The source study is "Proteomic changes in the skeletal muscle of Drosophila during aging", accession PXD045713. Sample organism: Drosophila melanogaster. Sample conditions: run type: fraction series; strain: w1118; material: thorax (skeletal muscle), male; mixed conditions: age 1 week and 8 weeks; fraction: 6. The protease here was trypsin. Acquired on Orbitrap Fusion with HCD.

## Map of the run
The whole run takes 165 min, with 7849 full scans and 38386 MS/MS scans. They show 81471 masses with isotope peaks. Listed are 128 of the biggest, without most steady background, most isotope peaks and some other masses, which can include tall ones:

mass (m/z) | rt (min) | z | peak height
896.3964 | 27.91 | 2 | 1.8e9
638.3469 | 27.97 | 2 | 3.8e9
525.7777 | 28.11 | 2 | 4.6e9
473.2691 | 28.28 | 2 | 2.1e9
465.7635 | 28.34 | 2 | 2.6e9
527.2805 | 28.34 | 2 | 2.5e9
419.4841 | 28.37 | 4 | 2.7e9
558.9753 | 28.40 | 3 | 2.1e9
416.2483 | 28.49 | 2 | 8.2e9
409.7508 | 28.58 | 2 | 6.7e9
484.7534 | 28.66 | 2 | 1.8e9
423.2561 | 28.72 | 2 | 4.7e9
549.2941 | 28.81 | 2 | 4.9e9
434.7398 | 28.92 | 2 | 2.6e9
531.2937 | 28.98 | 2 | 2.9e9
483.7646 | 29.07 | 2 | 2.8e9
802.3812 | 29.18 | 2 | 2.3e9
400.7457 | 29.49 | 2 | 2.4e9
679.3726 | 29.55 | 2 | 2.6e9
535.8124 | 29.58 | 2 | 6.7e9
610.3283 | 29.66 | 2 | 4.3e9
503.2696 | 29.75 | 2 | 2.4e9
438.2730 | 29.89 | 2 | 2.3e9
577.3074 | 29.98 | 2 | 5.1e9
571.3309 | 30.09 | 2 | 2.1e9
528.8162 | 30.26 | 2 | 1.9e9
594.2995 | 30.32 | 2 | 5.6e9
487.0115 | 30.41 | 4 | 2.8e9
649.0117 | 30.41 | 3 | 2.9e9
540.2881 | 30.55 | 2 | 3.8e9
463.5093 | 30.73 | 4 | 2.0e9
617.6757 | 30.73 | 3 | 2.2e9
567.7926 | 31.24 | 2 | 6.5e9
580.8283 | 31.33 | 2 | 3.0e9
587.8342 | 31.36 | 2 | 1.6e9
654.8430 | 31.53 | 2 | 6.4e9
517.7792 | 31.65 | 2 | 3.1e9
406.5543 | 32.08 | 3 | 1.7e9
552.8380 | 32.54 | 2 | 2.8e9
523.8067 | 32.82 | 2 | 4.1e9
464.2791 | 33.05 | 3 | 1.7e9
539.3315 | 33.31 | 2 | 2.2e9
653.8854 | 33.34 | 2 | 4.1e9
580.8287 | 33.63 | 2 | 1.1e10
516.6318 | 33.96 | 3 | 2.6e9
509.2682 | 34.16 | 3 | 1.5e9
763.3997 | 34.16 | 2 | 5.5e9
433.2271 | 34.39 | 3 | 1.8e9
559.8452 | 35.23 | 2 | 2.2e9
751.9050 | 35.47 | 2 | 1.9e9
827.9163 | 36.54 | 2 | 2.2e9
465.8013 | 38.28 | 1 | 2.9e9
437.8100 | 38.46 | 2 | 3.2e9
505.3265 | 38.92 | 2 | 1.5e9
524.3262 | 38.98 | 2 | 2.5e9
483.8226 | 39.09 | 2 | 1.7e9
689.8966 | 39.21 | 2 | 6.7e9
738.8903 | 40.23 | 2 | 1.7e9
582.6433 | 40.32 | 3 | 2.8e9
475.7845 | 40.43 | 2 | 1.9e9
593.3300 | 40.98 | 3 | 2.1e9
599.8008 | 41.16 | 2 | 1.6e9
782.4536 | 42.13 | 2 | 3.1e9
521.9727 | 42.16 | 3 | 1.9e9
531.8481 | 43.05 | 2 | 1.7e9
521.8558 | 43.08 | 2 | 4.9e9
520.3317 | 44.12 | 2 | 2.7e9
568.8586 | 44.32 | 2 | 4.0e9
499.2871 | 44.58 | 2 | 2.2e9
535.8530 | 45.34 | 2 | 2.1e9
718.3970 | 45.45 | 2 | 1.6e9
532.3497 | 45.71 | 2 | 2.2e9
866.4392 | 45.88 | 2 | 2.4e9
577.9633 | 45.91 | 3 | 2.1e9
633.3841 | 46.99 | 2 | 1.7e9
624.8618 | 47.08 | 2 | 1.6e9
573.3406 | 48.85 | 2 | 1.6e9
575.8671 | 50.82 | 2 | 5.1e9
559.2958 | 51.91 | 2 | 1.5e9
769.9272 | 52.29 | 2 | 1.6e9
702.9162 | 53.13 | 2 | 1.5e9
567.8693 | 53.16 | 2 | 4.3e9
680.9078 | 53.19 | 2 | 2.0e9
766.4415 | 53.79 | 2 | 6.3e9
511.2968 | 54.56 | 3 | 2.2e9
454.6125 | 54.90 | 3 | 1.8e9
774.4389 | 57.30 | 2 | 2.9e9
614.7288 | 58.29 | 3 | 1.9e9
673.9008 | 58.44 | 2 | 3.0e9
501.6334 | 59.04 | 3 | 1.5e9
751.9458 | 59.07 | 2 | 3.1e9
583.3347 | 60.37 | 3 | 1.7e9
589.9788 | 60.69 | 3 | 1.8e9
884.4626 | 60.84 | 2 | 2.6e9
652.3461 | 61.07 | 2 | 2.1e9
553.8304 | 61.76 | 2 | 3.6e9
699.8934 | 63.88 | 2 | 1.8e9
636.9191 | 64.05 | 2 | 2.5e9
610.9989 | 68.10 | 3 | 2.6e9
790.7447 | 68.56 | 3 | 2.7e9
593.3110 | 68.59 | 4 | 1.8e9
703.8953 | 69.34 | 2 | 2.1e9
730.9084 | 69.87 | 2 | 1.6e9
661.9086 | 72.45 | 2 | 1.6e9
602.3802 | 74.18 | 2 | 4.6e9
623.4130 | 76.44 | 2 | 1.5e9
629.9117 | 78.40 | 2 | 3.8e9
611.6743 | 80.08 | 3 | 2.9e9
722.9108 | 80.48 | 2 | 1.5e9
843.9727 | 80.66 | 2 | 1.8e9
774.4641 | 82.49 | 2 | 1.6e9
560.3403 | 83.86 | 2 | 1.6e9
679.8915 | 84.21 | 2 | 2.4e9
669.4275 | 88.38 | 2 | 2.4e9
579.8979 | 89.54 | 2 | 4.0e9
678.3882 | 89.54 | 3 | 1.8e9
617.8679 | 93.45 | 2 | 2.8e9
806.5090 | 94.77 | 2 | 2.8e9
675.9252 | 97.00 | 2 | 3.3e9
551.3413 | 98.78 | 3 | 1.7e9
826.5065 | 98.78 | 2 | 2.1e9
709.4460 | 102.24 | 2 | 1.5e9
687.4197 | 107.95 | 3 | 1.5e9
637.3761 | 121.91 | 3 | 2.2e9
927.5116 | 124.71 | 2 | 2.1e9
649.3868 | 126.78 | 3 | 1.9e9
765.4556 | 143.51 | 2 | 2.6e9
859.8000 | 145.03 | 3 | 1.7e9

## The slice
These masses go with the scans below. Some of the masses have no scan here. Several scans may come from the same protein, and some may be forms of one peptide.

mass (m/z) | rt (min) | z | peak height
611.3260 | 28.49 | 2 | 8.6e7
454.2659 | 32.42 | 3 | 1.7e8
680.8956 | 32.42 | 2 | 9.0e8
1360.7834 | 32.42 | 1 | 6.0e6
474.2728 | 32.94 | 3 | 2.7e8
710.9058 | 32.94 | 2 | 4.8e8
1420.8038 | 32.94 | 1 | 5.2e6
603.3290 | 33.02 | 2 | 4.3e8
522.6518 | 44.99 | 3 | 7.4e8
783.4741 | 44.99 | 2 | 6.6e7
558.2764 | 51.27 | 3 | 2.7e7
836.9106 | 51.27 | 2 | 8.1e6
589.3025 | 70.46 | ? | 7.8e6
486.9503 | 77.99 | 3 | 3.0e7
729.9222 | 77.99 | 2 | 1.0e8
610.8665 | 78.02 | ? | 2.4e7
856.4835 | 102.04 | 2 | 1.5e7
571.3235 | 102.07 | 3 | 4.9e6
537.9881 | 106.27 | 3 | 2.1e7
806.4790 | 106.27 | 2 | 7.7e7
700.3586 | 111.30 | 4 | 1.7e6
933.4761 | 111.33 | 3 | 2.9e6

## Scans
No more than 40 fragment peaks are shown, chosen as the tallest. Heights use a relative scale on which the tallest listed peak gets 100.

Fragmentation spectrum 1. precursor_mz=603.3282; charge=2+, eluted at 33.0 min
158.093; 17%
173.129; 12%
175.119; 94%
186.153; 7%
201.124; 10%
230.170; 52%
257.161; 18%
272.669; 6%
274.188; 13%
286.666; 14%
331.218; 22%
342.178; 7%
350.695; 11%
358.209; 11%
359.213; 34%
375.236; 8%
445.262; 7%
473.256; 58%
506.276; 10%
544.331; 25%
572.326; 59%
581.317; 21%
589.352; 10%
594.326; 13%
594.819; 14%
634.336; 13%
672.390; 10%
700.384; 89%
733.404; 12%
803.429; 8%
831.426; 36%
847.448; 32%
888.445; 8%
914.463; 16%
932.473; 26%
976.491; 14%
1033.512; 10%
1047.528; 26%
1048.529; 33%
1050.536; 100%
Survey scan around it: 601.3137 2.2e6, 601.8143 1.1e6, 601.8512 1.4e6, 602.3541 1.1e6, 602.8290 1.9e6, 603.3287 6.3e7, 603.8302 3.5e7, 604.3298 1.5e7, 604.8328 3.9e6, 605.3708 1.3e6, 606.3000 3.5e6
Best match: (tmt)-ENVQMTVR
Confidence: 0.99
Runners-up: none
Protein: Protein Obscurin (Obsc, A8DYP0)
Assigned peaks:
158.09,y1-NH3
173.13,int. TV-CO
175.12,y1
201.12,int. TV
230.17,tag ion
257.16,y2-NH3
274.19,y2
331.22,a1
342.18,int. NVQ
358.21,y3-NH3
359.21,b1
375.24,y3
445.26,a2
473.26,b2
506.28,y4
544.33,a3
572.33,b3
594.33,precursor-H2O²⁺
594.82,precursor-NH3²⁺
634.34,y5
672.39,a4
700.38,b4
733.40,y6
803.43,a5
831.43,b5
847.45,y7
914.46,b6-H2O
932.47,b6

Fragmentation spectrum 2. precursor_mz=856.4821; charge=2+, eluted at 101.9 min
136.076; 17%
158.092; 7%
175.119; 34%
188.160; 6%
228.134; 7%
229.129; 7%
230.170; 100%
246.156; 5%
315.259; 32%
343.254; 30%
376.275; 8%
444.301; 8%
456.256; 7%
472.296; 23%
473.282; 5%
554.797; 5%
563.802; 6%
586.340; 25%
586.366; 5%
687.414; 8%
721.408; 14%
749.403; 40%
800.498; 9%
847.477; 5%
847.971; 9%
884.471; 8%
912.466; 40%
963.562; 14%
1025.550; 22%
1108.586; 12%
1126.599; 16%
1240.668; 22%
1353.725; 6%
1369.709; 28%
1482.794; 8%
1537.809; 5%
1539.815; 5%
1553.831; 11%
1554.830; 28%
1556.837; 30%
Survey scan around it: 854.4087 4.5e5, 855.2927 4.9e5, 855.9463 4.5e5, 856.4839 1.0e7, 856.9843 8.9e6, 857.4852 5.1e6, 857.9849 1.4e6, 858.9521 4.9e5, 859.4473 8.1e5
Best match: (tmt)-IENYYLTLNLAR
Confidence: 0.99
Runners-up: none
Protein: Protein Obscurin (Obsc, A8DYP0)
Assigned peaks:
136.08,immonium Y
158.09,y1-NH3
175.12,y1
228.13,int. LN
229.13,y2-NH3
230.17,tag ion
246.16,y2
315.26,a1
343.25,b1
444.30,a2
456.26,y4-NH3
472.30,b2
473.28,y4
586.34,b3
586.37,y5
687.41,y6
721.41,a4
749.40,b4
800.50,y7
847.48,precursor-H2O²⁺
847.97,precursor-NH3²⁺
884.47,a5
912.47,b5
963.56,y8
1025.55,b6
1108.59,b7-H2O
1126.60,b7
1240.67,y10
1353.73,b9
1369.71,y11

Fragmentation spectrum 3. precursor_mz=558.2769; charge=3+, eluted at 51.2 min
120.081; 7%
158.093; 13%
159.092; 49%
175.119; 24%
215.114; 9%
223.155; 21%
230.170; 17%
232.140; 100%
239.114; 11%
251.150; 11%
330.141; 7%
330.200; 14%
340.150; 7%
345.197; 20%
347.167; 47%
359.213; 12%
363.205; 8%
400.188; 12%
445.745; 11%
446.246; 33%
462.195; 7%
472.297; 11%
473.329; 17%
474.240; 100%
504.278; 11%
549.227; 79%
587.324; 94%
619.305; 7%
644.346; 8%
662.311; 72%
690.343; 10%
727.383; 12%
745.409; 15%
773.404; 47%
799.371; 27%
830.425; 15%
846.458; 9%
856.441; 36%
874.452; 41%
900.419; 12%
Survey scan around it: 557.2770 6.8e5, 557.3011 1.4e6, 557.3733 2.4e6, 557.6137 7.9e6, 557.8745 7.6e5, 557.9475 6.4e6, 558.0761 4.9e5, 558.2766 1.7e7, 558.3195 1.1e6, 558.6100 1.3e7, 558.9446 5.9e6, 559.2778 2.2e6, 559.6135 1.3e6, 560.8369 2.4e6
Best match: (tmt)-DEIWTHISDDGR
Confidence: 0.99
Runners-up: none
Protein: Protein Obscurin (Obsc, A8DYP0)
Assigned peaks:
158.09,y1-NH3
159.09,immonium W
175.12,y1
215.11,y2-NH3
223.16,int. HI-CO
230.17,tag ion
232.14,y2
239.11,int. TH
251.15,int. HI
330.14,y3-NH3
345.20,b1
347.17,y3
400.19,y7²⁺
446.25,a2
462.20,y4
474.24,b2
549.23,y5
587.32,b3
662.31,y6
745.41,a4
773.40,b4
799.37,y7
846.46,a5
856.44,b5-H2O
874.45,b5
900.42,y8

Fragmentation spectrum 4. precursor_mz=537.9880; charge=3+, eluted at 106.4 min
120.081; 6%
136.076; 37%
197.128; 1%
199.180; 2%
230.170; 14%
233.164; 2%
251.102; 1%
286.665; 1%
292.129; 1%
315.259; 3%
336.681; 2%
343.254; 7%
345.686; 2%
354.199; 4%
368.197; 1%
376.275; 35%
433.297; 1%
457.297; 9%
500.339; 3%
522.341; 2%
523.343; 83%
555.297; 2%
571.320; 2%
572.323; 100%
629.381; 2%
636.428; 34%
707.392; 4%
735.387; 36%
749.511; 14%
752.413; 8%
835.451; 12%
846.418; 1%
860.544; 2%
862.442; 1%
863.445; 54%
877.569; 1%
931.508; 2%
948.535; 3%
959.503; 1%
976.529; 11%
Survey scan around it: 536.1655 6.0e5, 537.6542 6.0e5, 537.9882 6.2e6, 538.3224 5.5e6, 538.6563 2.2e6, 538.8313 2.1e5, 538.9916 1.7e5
Best match: (tmt)-INDYQLLFK(tmt)
Confidence: 0.99
Runners-up: none
Protein: Protein Obscurin (Obsc, A8DYP0)
Assigned peaks:
120.08,immonium F
136.08,immonium Y
230.17,tag ion
292.13,int. YQ
315.26,a1
343.25,b1
376.28,y1
457.30,b2
523.34,y2
555.30,b3-NH3
572.32,b3
636.43,y3
707.39,a4
735.39,b4
749.51,y4
835.45,a5
846.42,b5-NH3
860.54,y5-NH3
863.45,b5
877.57,y5
948.54,a6
959.50,b6-NH3
976.53,b6

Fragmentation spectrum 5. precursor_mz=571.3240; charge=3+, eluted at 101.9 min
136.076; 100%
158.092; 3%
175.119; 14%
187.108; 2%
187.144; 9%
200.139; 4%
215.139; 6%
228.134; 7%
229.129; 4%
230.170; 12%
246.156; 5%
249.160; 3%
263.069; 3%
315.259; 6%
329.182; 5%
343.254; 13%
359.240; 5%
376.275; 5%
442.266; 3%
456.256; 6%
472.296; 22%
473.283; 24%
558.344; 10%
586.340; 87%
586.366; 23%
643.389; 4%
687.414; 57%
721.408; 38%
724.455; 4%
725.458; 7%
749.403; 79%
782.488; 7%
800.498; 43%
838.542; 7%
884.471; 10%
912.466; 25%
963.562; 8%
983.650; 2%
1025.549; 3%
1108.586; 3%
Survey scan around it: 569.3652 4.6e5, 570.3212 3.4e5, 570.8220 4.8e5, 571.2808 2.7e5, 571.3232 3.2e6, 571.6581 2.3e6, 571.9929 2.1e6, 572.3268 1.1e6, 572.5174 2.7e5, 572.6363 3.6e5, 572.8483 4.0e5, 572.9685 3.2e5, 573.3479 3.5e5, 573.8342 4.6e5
Same neutral mass as scan 2, at another charge and at about the same time. The peaks in common include scan 2's b6, y1, y2, y4, y5, y6, y7 and y8.
Best match: (tmt)-IENYYLTLNLAR
Confidence: 0.99
Runners-up: none
Protein: Protein Obscurin (Obsc, A8DYP0)
Assigned peaks:
136.08,immonium Y
158.09,y1-NH3
175.12,y1
187.14,int. LT-CO
200.14,int. LN-CO
215.14,int. LT
228.13,int. LN
229.13,y2-NH3
230.17,tag ion
246.16,y2
315.26,a1
329.18,int. TLN
343.25,b1
359.24,y3
442.27,int. LTLN
456.26,y4-NH3
472.30,b2
473.28,y4
558.34,a3
586.34,b3
586.37,y5
687.41,y6
721.41,a4
749.40,b4
782.49,y7-H2O
800.50,y7
884.47,a5
912.47,b5
963.56,y8
1025.55,b6
1108.59,b7-H2O

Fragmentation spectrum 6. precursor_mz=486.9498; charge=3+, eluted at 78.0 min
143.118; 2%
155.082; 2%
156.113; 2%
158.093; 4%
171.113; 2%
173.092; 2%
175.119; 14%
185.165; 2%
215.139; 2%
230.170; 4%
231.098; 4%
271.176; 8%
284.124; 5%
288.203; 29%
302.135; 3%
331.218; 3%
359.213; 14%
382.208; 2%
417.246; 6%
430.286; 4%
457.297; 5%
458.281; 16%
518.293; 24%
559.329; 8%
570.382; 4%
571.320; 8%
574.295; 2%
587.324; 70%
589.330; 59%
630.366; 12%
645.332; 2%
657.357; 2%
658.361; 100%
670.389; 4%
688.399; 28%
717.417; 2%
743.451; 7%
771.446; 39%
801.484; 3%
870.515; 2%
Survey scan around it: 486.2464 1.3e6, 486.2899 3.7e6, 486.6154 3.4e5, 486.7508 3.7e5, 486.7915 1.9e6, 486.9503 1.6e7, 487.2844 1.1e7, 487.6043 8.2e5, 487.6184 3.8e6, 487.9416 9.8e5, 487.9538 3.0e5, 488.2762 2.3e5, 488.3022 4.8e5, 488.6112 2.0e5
Best match: (tmt)-EVEALVATEIR
Confidence: 0.99
Runners-up: none
Protein: Protein Obscurin (Obsc, A8DYP0)
Assigned peaks:
143.12,int. VA-CO
155.08,int. AT-H2O
158.09,y1-NH3
171.11,int. VA
173.09,int. AT
175.12,y1
230.17,tag ion
231.10,int. TE
271.18,y2-NH3
284.12,int. ATE-H2O
288.20,y2
302.14,int. ATE
331.22,a1
359.21,b1
417.25,y3
430.29,a2
458.28,b2
518.29,y4
559.33,a3
571.32,y5-H2O
587.32,b3
589.33,y5
630.37,a4
658.36,b4
670.39,y6-H2O
688.40,y6
743.45,a5
771.45,b5
801.48,y7
870.52,b6

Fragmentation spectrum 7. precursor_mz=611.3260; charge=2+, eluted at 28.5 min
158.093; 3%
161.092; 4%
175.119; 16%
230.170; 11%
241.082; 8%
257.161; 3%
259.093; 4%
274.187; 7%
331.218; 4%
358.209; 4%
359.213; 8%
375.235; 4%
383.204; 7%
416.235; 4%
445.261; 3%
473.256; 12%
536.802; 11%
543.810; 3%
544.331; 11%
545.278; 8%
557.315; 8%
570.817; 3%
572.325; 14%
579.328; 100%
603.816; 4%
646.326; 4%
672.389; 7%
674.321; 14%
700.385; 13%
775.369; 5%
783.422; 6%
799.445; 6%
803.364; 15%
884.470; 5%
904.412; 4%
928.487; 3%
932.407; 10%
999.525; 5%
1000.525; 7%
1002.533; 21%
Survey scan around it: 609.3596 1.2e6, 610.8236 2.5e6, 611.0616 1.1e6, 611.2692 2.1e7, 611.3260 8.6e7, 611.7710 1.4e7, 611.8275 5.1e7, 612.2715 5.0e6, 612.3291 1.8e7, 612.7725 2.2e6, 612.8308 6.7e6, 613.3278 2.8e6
Relative to scan 1, this peptide measures about 16.00 Da heavier. The peaks in common include scan 1's b1, b2, b3, b4, y1, y2 and y3.
Best match: (tmt)-ENVQM(ox)TVR
Confidence: 0.99
Runners-up: none
Protein: Protein Obscurin (Obsc, A8DYP0)
Assigned peaks:
158.09,y1-NH3
175.12,y1
230.17,tag ion
257.16,y2-NH3
274.19,y2
331.22,a1
358.21,y3-NH3
359.21,b1
375.24,y3
445.26,a2
473.26,b2
544.33,a3
572.33,b3
579.33,precursor-CH4SO²⁺
672.39,a4
700.39,b4
783.42,b5-CH4SO
799.45,y7-CH4SO
884.47,b6-CH4SO

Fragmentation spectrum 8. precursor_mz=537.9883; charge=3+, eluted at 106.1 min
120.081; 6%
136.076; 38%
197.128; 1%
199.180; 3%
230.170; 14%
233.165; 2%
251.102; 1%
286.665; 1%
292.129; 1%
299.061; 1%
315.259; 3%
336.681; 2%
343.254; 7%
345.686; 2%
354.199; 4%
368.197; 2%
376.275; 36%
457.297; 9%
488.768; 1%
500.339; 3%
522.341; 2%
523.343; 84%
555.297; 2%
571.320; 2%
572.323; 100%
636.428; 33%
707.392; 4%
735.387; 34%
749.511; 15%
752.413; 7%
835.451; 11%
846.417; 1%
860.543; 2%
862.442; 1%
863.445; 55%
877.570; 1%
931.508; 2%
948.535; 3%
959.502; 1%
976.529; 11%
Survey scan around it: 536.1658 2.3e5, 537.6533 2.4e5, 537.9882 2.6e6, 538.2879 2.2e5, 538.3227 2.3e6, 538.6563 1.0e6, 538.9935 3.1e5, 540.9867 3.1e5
The same precursor as scan 4 and at about the same time. Shared peaks include scan 4's b4, b5, b6, y1, y2, y3, y4 and y5.
Best match: (tmt)-INDYQLLFK(tmt)
Confidence: 0.99
Runners-up: none
Protein: Protein Obscurin (Obsc, A8DYP0)
Assigned peaks:
120.08,immonium F
136.08,immonium Y
230.17,tag ion
292.13,int. YQ
315.26,a1
343.25,b1
376.28,y1
457.30,b2
523.34,y2
555.30,b3-NH3
572.32,b3
636.43,y3
707.39,a4
735.39,b4
749.51,y4
835.45,a5
846.42,b5-NH3
860.54,y5-NH3
863.45,b5
877.57,y5
948.54,a6
959.50,b6-NH3
976.53,b6

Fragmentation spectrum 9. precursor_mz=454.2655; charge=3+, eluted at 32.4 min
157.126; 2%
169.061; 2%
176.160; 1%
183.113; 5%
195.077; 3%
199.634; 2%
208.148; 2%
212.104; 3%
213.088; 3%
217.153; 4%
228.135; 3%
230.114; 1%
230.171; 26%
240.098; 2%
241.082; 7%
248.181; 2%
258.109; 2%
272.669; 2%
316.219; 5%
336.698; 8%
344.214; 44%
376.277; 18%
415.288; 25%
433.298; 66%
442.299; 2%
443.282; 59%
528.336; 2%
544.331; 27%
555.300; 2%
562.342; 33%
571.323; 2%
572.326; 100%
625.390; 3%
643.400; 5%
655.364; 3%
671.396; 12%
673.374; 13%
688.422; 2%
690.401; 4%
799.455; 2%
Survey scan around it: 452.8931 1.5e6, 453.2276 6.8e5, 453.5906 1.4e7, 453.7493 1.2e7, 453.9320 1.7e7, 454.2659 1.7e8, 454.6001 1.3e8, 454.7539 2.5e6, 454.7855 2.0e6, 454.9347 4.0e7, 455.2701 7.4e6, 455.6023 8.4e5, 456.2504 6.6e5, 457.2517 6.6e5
Best match: (tmt)-NVEVQEGK(tmt)
Confidence: 0.99
Runners-up: none
Protein: Protein Obscurin (Obsc, A8DYP0)
Assigned peaks:
217.15,y2²⁺
228.14,int. VQ
230.11,int. QE-CO
230.17,tag ion
240.10,int. QE-H2O
258.11,int. QE
272.67,y3-H2O²⁺
316.22,a1
336.70,y4-H2O²⁺
344.21,b1
376.28,y1
415.29,a2
433.30,y2
443.28,b2
544.33,a3
555.30,b3-NH3
562.34,y3
572.33,b3
643.40,a4
671.40,b4
673.37,y4-NH3
690.40,y4
799.46,b5

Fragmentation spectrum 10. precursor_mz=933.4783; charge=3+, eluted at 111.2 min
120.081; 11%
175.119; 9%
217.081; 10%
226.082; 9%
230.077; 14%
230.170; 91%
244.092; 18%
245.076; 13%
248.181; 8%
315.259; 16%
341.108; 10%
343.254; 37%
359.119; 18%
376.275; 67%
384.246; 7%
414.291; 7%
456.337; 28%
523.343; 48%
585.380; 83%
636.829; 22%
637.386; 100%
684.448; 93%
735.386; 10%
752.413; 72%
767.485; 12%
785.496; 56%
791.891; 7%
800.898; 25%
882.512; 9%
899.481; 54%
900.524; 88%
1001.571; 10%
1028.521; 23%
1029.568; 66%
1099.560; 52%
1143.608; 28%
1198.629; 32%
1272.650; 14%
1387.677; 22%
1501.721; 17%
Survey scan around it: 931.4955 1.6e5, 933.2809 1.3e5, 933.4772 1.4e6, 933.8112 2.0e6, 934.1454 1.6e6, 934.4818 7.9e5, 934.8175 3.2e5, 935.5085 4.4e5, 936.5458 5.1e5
Best match: (tmt)-ILEVTDENEDNVVAEFDNFK(tmt)
Confidence: 0.99
Runners-up: none
Protein: Protein Obscurin (Obsc, A8DYP0)
Assigned peaks:
120.08,immonium F
217.08,int. TD
226.08,int. EN-H2O
230.08,int. DN
230.17,tag ion
244.09,int. EN
245.08,int. DE
315.26,a1
341.11,int. DEN-H2O
343.25,b1
359.12,int. DEN
376.28,y1
456.34,b2
523.34,y2
585.38,b3
637.39,y3
684.45,b4
735.39,y4-NH3
752.41,y4
767.49,b5-H2O
785.50,b5
882.51,b6-H2O
899.48,y5
900.52,b6
1001.57,a7
1028.52,y6
1029.57,b7
1099.56,y7
1143.61,b8
1198.63,y8
1272.65,b9
1387.68,b10
1501.72,b11

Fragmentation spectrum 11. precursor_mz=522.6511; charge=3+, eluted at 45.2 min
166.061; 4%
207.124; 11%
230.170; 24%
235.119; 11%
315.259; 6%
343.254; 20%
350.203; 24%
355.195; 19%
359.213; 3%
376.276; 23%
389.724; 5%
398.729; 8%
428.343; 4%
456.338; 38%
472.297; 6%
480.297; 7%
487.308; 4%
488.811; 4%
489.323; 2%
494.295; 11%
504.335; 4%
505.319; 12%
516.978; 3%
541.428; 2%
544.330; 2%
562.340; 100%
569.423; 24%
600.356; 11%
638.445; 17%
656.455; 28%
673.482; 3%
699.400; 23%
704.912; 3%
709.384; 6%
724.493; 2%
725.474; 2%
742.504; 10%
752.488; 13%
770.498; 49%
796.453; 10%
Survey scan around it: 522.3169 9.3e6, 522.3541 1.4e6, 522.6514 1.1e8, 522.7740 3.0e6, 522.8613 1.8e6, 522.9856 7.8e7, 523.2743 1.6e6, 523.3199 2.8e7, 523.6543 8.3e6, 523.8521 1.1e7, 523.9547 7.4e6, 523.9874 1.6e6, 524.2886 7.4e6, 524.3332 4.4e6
Best match: (tmt)-LIISNPHGEK(tmt)
Confidence: 0.99
Runners-up: none
Protein: Protein Obscurin (Obsc, A8DYP0)
Assigned peaks:
207.12,int. PH-CO
230.17,tag ion
235.12,int. PH
315.26,a1
343.25,b1
350.20,y4²⁺
376.28,y1
389.72,y5-H2O²⁺
398.73,y5²⁺
428.34,a2
456.34,b2
487.31,y2-H2O
494.30,b7-NH3²⁺
505.32,y2
516.98,precursor-NH3³⁺
541.43,a3
544.33,y3-H2O
562.34,y3
569.42,b3
638.45,b4-H2O
656.46,b4
699.40,y4
742.50,a5
752.49,b5-H2O
770.50,b5
796.45,y5

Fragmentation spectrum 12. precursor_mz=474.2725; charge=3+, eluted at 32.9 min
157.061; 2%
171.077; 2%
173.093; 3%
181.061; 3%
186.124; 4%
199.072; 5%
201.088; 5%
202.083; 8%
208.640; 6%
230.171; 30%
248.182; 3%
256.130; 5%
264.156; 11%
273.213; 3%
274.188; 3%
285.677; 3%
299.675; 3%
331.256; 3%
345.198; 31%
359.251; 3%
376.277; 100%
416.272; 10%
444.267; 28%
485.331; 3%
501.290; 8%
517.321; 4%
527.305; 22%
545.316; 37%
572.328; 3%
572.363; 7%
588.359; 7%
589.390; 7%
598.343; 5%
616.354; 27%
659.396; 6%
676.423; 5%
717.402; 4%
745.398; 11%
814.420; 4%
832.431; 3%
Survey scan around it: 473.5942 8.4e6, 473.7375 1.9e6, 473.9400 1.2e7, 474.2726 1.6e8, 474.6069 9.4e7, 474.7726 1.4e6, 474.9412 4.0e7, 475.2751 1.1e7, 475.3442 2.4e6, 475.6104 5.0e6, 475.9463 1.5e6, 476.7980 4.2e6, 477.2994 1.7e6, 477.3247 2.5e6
Best match: (tmt)-DVTAESNVK(tmt)
Confidence: 0.99
Runners-up: none
Protein: Protein Obscurin (Obsc, A8DYP0)
Assigned peaks:
173.09,int. TA
201.09,int. AE
202.08,int. SN
230.17,tag ion
345.20,b1
359.25,y1-NH3
376.28,y1
416.27,a2
444.27,b2
517.32,a3
527.31,b3-H2O
545.32,b3
572.36,y3-NH3
588.36,a4
589.39,y3
598.34,b4-H2O
616.35,b4
659.40,y4-NH3
676.42,y4
717.40,a5
745.40,b5
814.42,b6-H2O
832.43,b6

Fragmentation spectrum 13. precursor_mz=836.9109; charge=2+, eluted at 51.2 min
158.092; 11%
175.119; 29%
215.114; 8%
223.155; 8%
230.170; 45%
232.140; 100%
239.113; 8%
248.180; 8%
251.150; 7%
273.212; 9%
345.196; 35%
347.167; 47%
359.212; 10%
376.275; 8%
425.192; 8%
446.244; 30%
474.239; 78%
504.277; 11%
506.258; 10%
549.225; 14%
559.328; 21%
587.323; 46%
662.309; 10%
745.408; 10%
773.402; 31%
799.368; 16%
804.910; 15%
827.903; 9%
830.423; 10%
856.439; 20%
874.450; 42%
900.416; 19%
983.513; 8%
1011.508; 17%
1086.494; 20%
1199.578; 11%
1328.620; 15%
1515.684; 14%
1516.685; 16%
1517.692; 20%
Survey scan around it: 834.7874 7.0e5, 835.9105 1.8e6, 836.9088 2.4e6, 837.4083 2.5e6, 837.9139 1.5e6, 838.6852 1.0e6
The same neutral mass as scan 3, at another charge and at about the same time. The peaks in common include scan 3's b5, y1, y2, y3, y5, y6, y7 and y8.
Best match: (tmt)-DEIWTHISDDGR
Confidence: 0.99
Runners-up: none
Protein: Protein Obscurin (Obsc, A8DYP0)
Assigned peaks:
158.09,y1-NH3
175.12,y1
215.11,y2-NH3
223.16,int. HI-CO
230.17,tag ion
232.14,y2
239.11,int. TH
251.15,int. HI
345.20,b1
347.17,y3
425.19,int. WTH
446.24,a2
474.24,b2
506.26,b6²⁺
549.23,y5
559.33,a3
587.32,b3
662.31,y6
745.41,a4
773.40,b4
799.37,y7
827.90,precursor-H2O²⁺
856.44,b5-H2O
874.45,b5
900.42,y8
983.51,a6
1011.51,b6
1086.49,y9
1199.58,y10
1328.62,y11

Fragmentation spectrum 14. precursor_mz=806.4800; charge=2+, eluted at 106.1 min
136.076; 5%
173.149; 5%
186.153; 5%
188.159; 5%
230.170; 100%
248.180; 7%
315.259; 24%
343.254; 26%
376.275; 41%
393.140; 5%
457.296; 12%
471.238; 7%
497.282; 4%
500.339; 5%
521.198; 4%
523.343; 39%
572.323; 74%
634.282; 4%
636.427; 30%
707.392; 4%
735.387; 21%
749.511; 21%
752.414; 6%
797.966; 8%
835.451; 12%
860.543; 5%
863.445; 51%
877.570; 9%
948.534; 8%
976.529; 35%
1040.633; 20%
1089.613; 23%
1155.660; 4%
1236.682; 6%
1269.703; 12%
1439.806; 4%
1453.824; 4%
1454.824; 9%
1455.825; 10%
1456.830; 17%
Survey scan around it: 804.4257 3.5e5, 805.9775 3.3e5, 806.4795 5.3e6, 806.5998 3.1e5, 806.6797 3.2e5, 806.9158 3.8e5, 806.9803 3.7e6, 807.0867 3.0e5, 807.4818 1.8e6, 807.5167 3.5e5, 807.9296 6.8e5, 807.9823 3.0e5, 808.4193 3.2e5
The same neutral mass as scan 8, in a different charge state and at about the same time. Recurring here: that scan's b4, b5, b6, y1, y2, y3, y4 and y5.
Best match: (tmt)-INDYQLLFK(tmt)
Confidence: 0.99
Runners-up: none
Protein: Protein Obscurin (Obsc, A8DYP0)
Assigned peaks:
136.08,immonium Y
230.17,tag ion
315.26,a1
343.25,b1
376.28,y1
393.14,int. NDY
457.30,b2
521.20,int. NDYQ
523.34,y2
572.32,b3
636.43,y3
707.39,a4
735.39,b4
749.51,y4
797.97,precursor-NH3²⁺
835.45,a5
860.54,y5-NH3
863.45,b5
877.57,y5
948.53,a6
976.53,b6
1040.63,y6
1089.61,b7
1155.66,y7
1236.68,b8
1269.70,y8

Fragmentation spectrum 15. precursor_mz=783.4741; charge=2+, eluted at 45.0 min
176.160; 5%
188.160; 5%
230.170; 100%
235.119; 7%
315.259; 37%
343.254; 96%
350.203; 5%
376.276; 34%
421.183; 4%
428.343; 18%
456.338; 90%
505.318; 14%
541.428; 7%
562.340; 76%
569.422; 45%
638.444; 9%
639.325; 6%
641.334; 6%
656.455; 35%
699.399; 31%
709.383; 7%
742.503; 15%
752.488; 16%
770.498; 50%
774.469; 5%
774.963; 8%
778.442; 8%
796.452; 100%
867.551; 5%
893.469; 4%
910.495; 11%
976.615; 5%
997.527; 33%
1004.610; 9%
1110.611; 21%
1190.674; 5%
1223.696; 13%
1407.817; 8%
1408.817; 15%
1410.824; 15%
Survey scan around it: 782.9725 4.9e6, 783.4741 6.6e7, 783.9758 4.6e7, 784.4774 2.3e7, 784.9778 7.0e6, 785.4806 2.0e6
The same neutral mass as scan 11, in a different charge state and at about the same time. The peaks in common include scan 11's b3, b4, b5, y1, y2, y3, y4 and y5.
Best match: (tmt)-LIISNPHGEK(tmt)
Confidence: 0.99
Runners-up: none
Protein: Protein Obscurin (Obsc, A8DYP0)
Assigned peaks:
230.17,tag ion
235.12,int. PH
315.26,a1
343.25,b1
376.28,y1
421.18,int. PHGE
428.34,a2
456.34,b2
505.32,y2
541.43,a3
562.34,y3
569.42,b3
638.44,b4-H2O
656.46,b4
699.40,y4
742.50,a5
752.49,b5-H2O
770.50,b5
774.47,precursor-H2O²⁺
774.96,precursor-NH3²⁺
778.44,y5-H2O
796.45,y5
867.55,b6
893.47,y6-NH3
910.50,y6
976.62,a7
997.53,y7
1004.61,b7
1110.61,y8
1190.67,b9
1223.70,y9

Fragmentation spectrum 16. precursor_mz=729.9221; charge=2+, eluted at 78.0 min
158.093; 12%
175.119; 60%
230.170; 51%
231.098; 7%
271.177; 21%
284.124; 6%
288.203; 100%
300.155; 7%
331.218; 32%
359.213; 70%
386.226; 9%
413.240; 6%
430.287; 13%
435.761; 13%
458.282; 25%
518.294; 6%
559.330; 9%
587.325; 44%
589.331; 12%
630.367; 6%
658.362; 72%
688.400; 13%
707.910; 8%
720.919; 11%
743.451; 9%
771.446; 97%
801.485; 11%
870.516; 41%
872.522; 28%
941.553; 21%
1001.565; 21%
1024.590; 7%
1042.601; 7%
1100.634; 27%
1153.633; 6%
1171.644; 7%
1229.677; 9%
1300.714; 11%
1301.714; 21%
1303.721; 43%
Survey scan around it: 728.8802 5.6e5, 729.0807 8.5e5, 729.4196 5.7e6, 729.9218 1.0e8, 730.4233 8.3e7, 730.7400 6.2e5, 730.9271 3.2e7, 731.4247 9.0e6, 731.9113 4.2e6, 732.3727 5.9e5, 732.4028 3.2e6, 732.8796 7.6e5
The same neutral mass as scan 6, in a different charge state and at about the same time. Shared peaks include scan 6's b5, b6, y1, y2, y4, y5, y6 and y7.
Best match: (tmt)-EVEALVATEIR
Confidence: 0.99
Runners-up: none
Protein: Protein Obscurin (Obsc, A8DYP0)
Assigned peaks:
158.09,y1-NH3
175.12,y1
230.17,tag ion
231.10,int. TE
271.18,y2-NH3
288.20,y2
300.16,int. VEA
331.22,a1
359.21,b1
413.24,int. VEAL
430.29,a2
458.28,b2
518.29,y4
559.33,a3
587.33,b3
589.33,y5
630.37,a4
658.36,b4
688.40,y6
720.92,precursor-H2O²⁺
743.45,a5
771.45,b5
801.49,y7
870.52,b6
872.52,y8
941.55,b7
1001.57,y9
1024.59,b8-H2O
1042.60,b8
1100.63,y10
1153.63,b9-H2O
1171.64,b9

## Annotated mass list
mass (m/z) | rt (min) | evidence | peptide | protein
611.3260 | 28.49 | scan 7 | (tmt)-ENVQM(ox)TVR | Obsc
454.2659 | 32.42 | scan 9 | (tmt)-NVEVQEGK(tmt) | Obsc
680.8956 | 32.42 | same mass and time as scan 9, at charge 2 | (tmt)-NVEVQEGK(tmt) | Obsc
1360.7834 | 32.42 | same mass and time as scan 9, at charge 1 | (tmt)-NVEVQEGK(tmt) | Obsc
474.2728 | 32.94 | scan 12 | (tmt)-DVTAESNVK(tmt) | Obsc
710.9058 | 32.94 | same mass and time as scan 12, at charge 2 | (tmt)-DVTAESNVK(tmt) | Obsc
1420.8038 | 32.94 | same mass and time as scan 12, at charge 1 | (tmt)-DVTAESNVK(tmt) | Obsc
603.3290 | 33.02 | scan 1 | (tmt)-ENVQMTVR | Obsc
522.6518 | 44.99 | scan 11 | (tmt)-LIISNPHGEK(tmt) | Obsc
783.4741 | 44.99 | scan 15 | (tmt)-LIISNPHGEK(tmt) | Obsc
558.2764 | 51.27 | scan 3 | (tmt)-DEIWTHISDDGR | Obsc
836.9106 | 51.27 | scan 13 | (tmt)-DEIWTHISDDGR | Obsc
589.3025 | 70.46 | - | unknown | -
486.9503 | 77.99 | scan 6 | (tmt)-EVEALVATEIR | Obsc
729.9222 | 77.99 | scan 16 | (tmt)-EVEALVATEIR | Obsc
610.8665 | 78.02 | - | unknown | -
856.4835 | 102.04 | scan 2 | (tmt)-IENYYLTLNLAR | Obsc
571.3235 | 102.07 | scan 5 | (tmt)-IENYYLTLNLAR | Obsc
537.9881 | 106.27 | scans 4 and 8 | (tmt)-INDYQLLFK(tmt) | Obsc
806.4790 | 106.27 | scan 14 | (tmt)-INDYQLLFK(tmt) | Obsc
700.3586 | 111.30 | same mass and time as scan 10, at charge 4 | (tmt)-ILEVTDENEDNVVAEFDNFK(tmt) | Obsc
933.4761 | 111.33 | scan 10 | (tmt)-ILEVTDENEDNVVAEFDNFK(tmt) | Obsc

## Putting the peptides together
- Scans 1, 2, 3, 4, 5, 6, 7, 8, 9, 10, 11, 12, 13, 14, 15 and 16: 9 peptides of Protein Obscurin (Obsc, A8DYP0). These scans cover residues 223-231, 593-603, 1445-1453, 1520-1527, 1702-1709, 1749-1760, 2294-2303, 3403-3414 and 3927-3946 of its 4218 residues.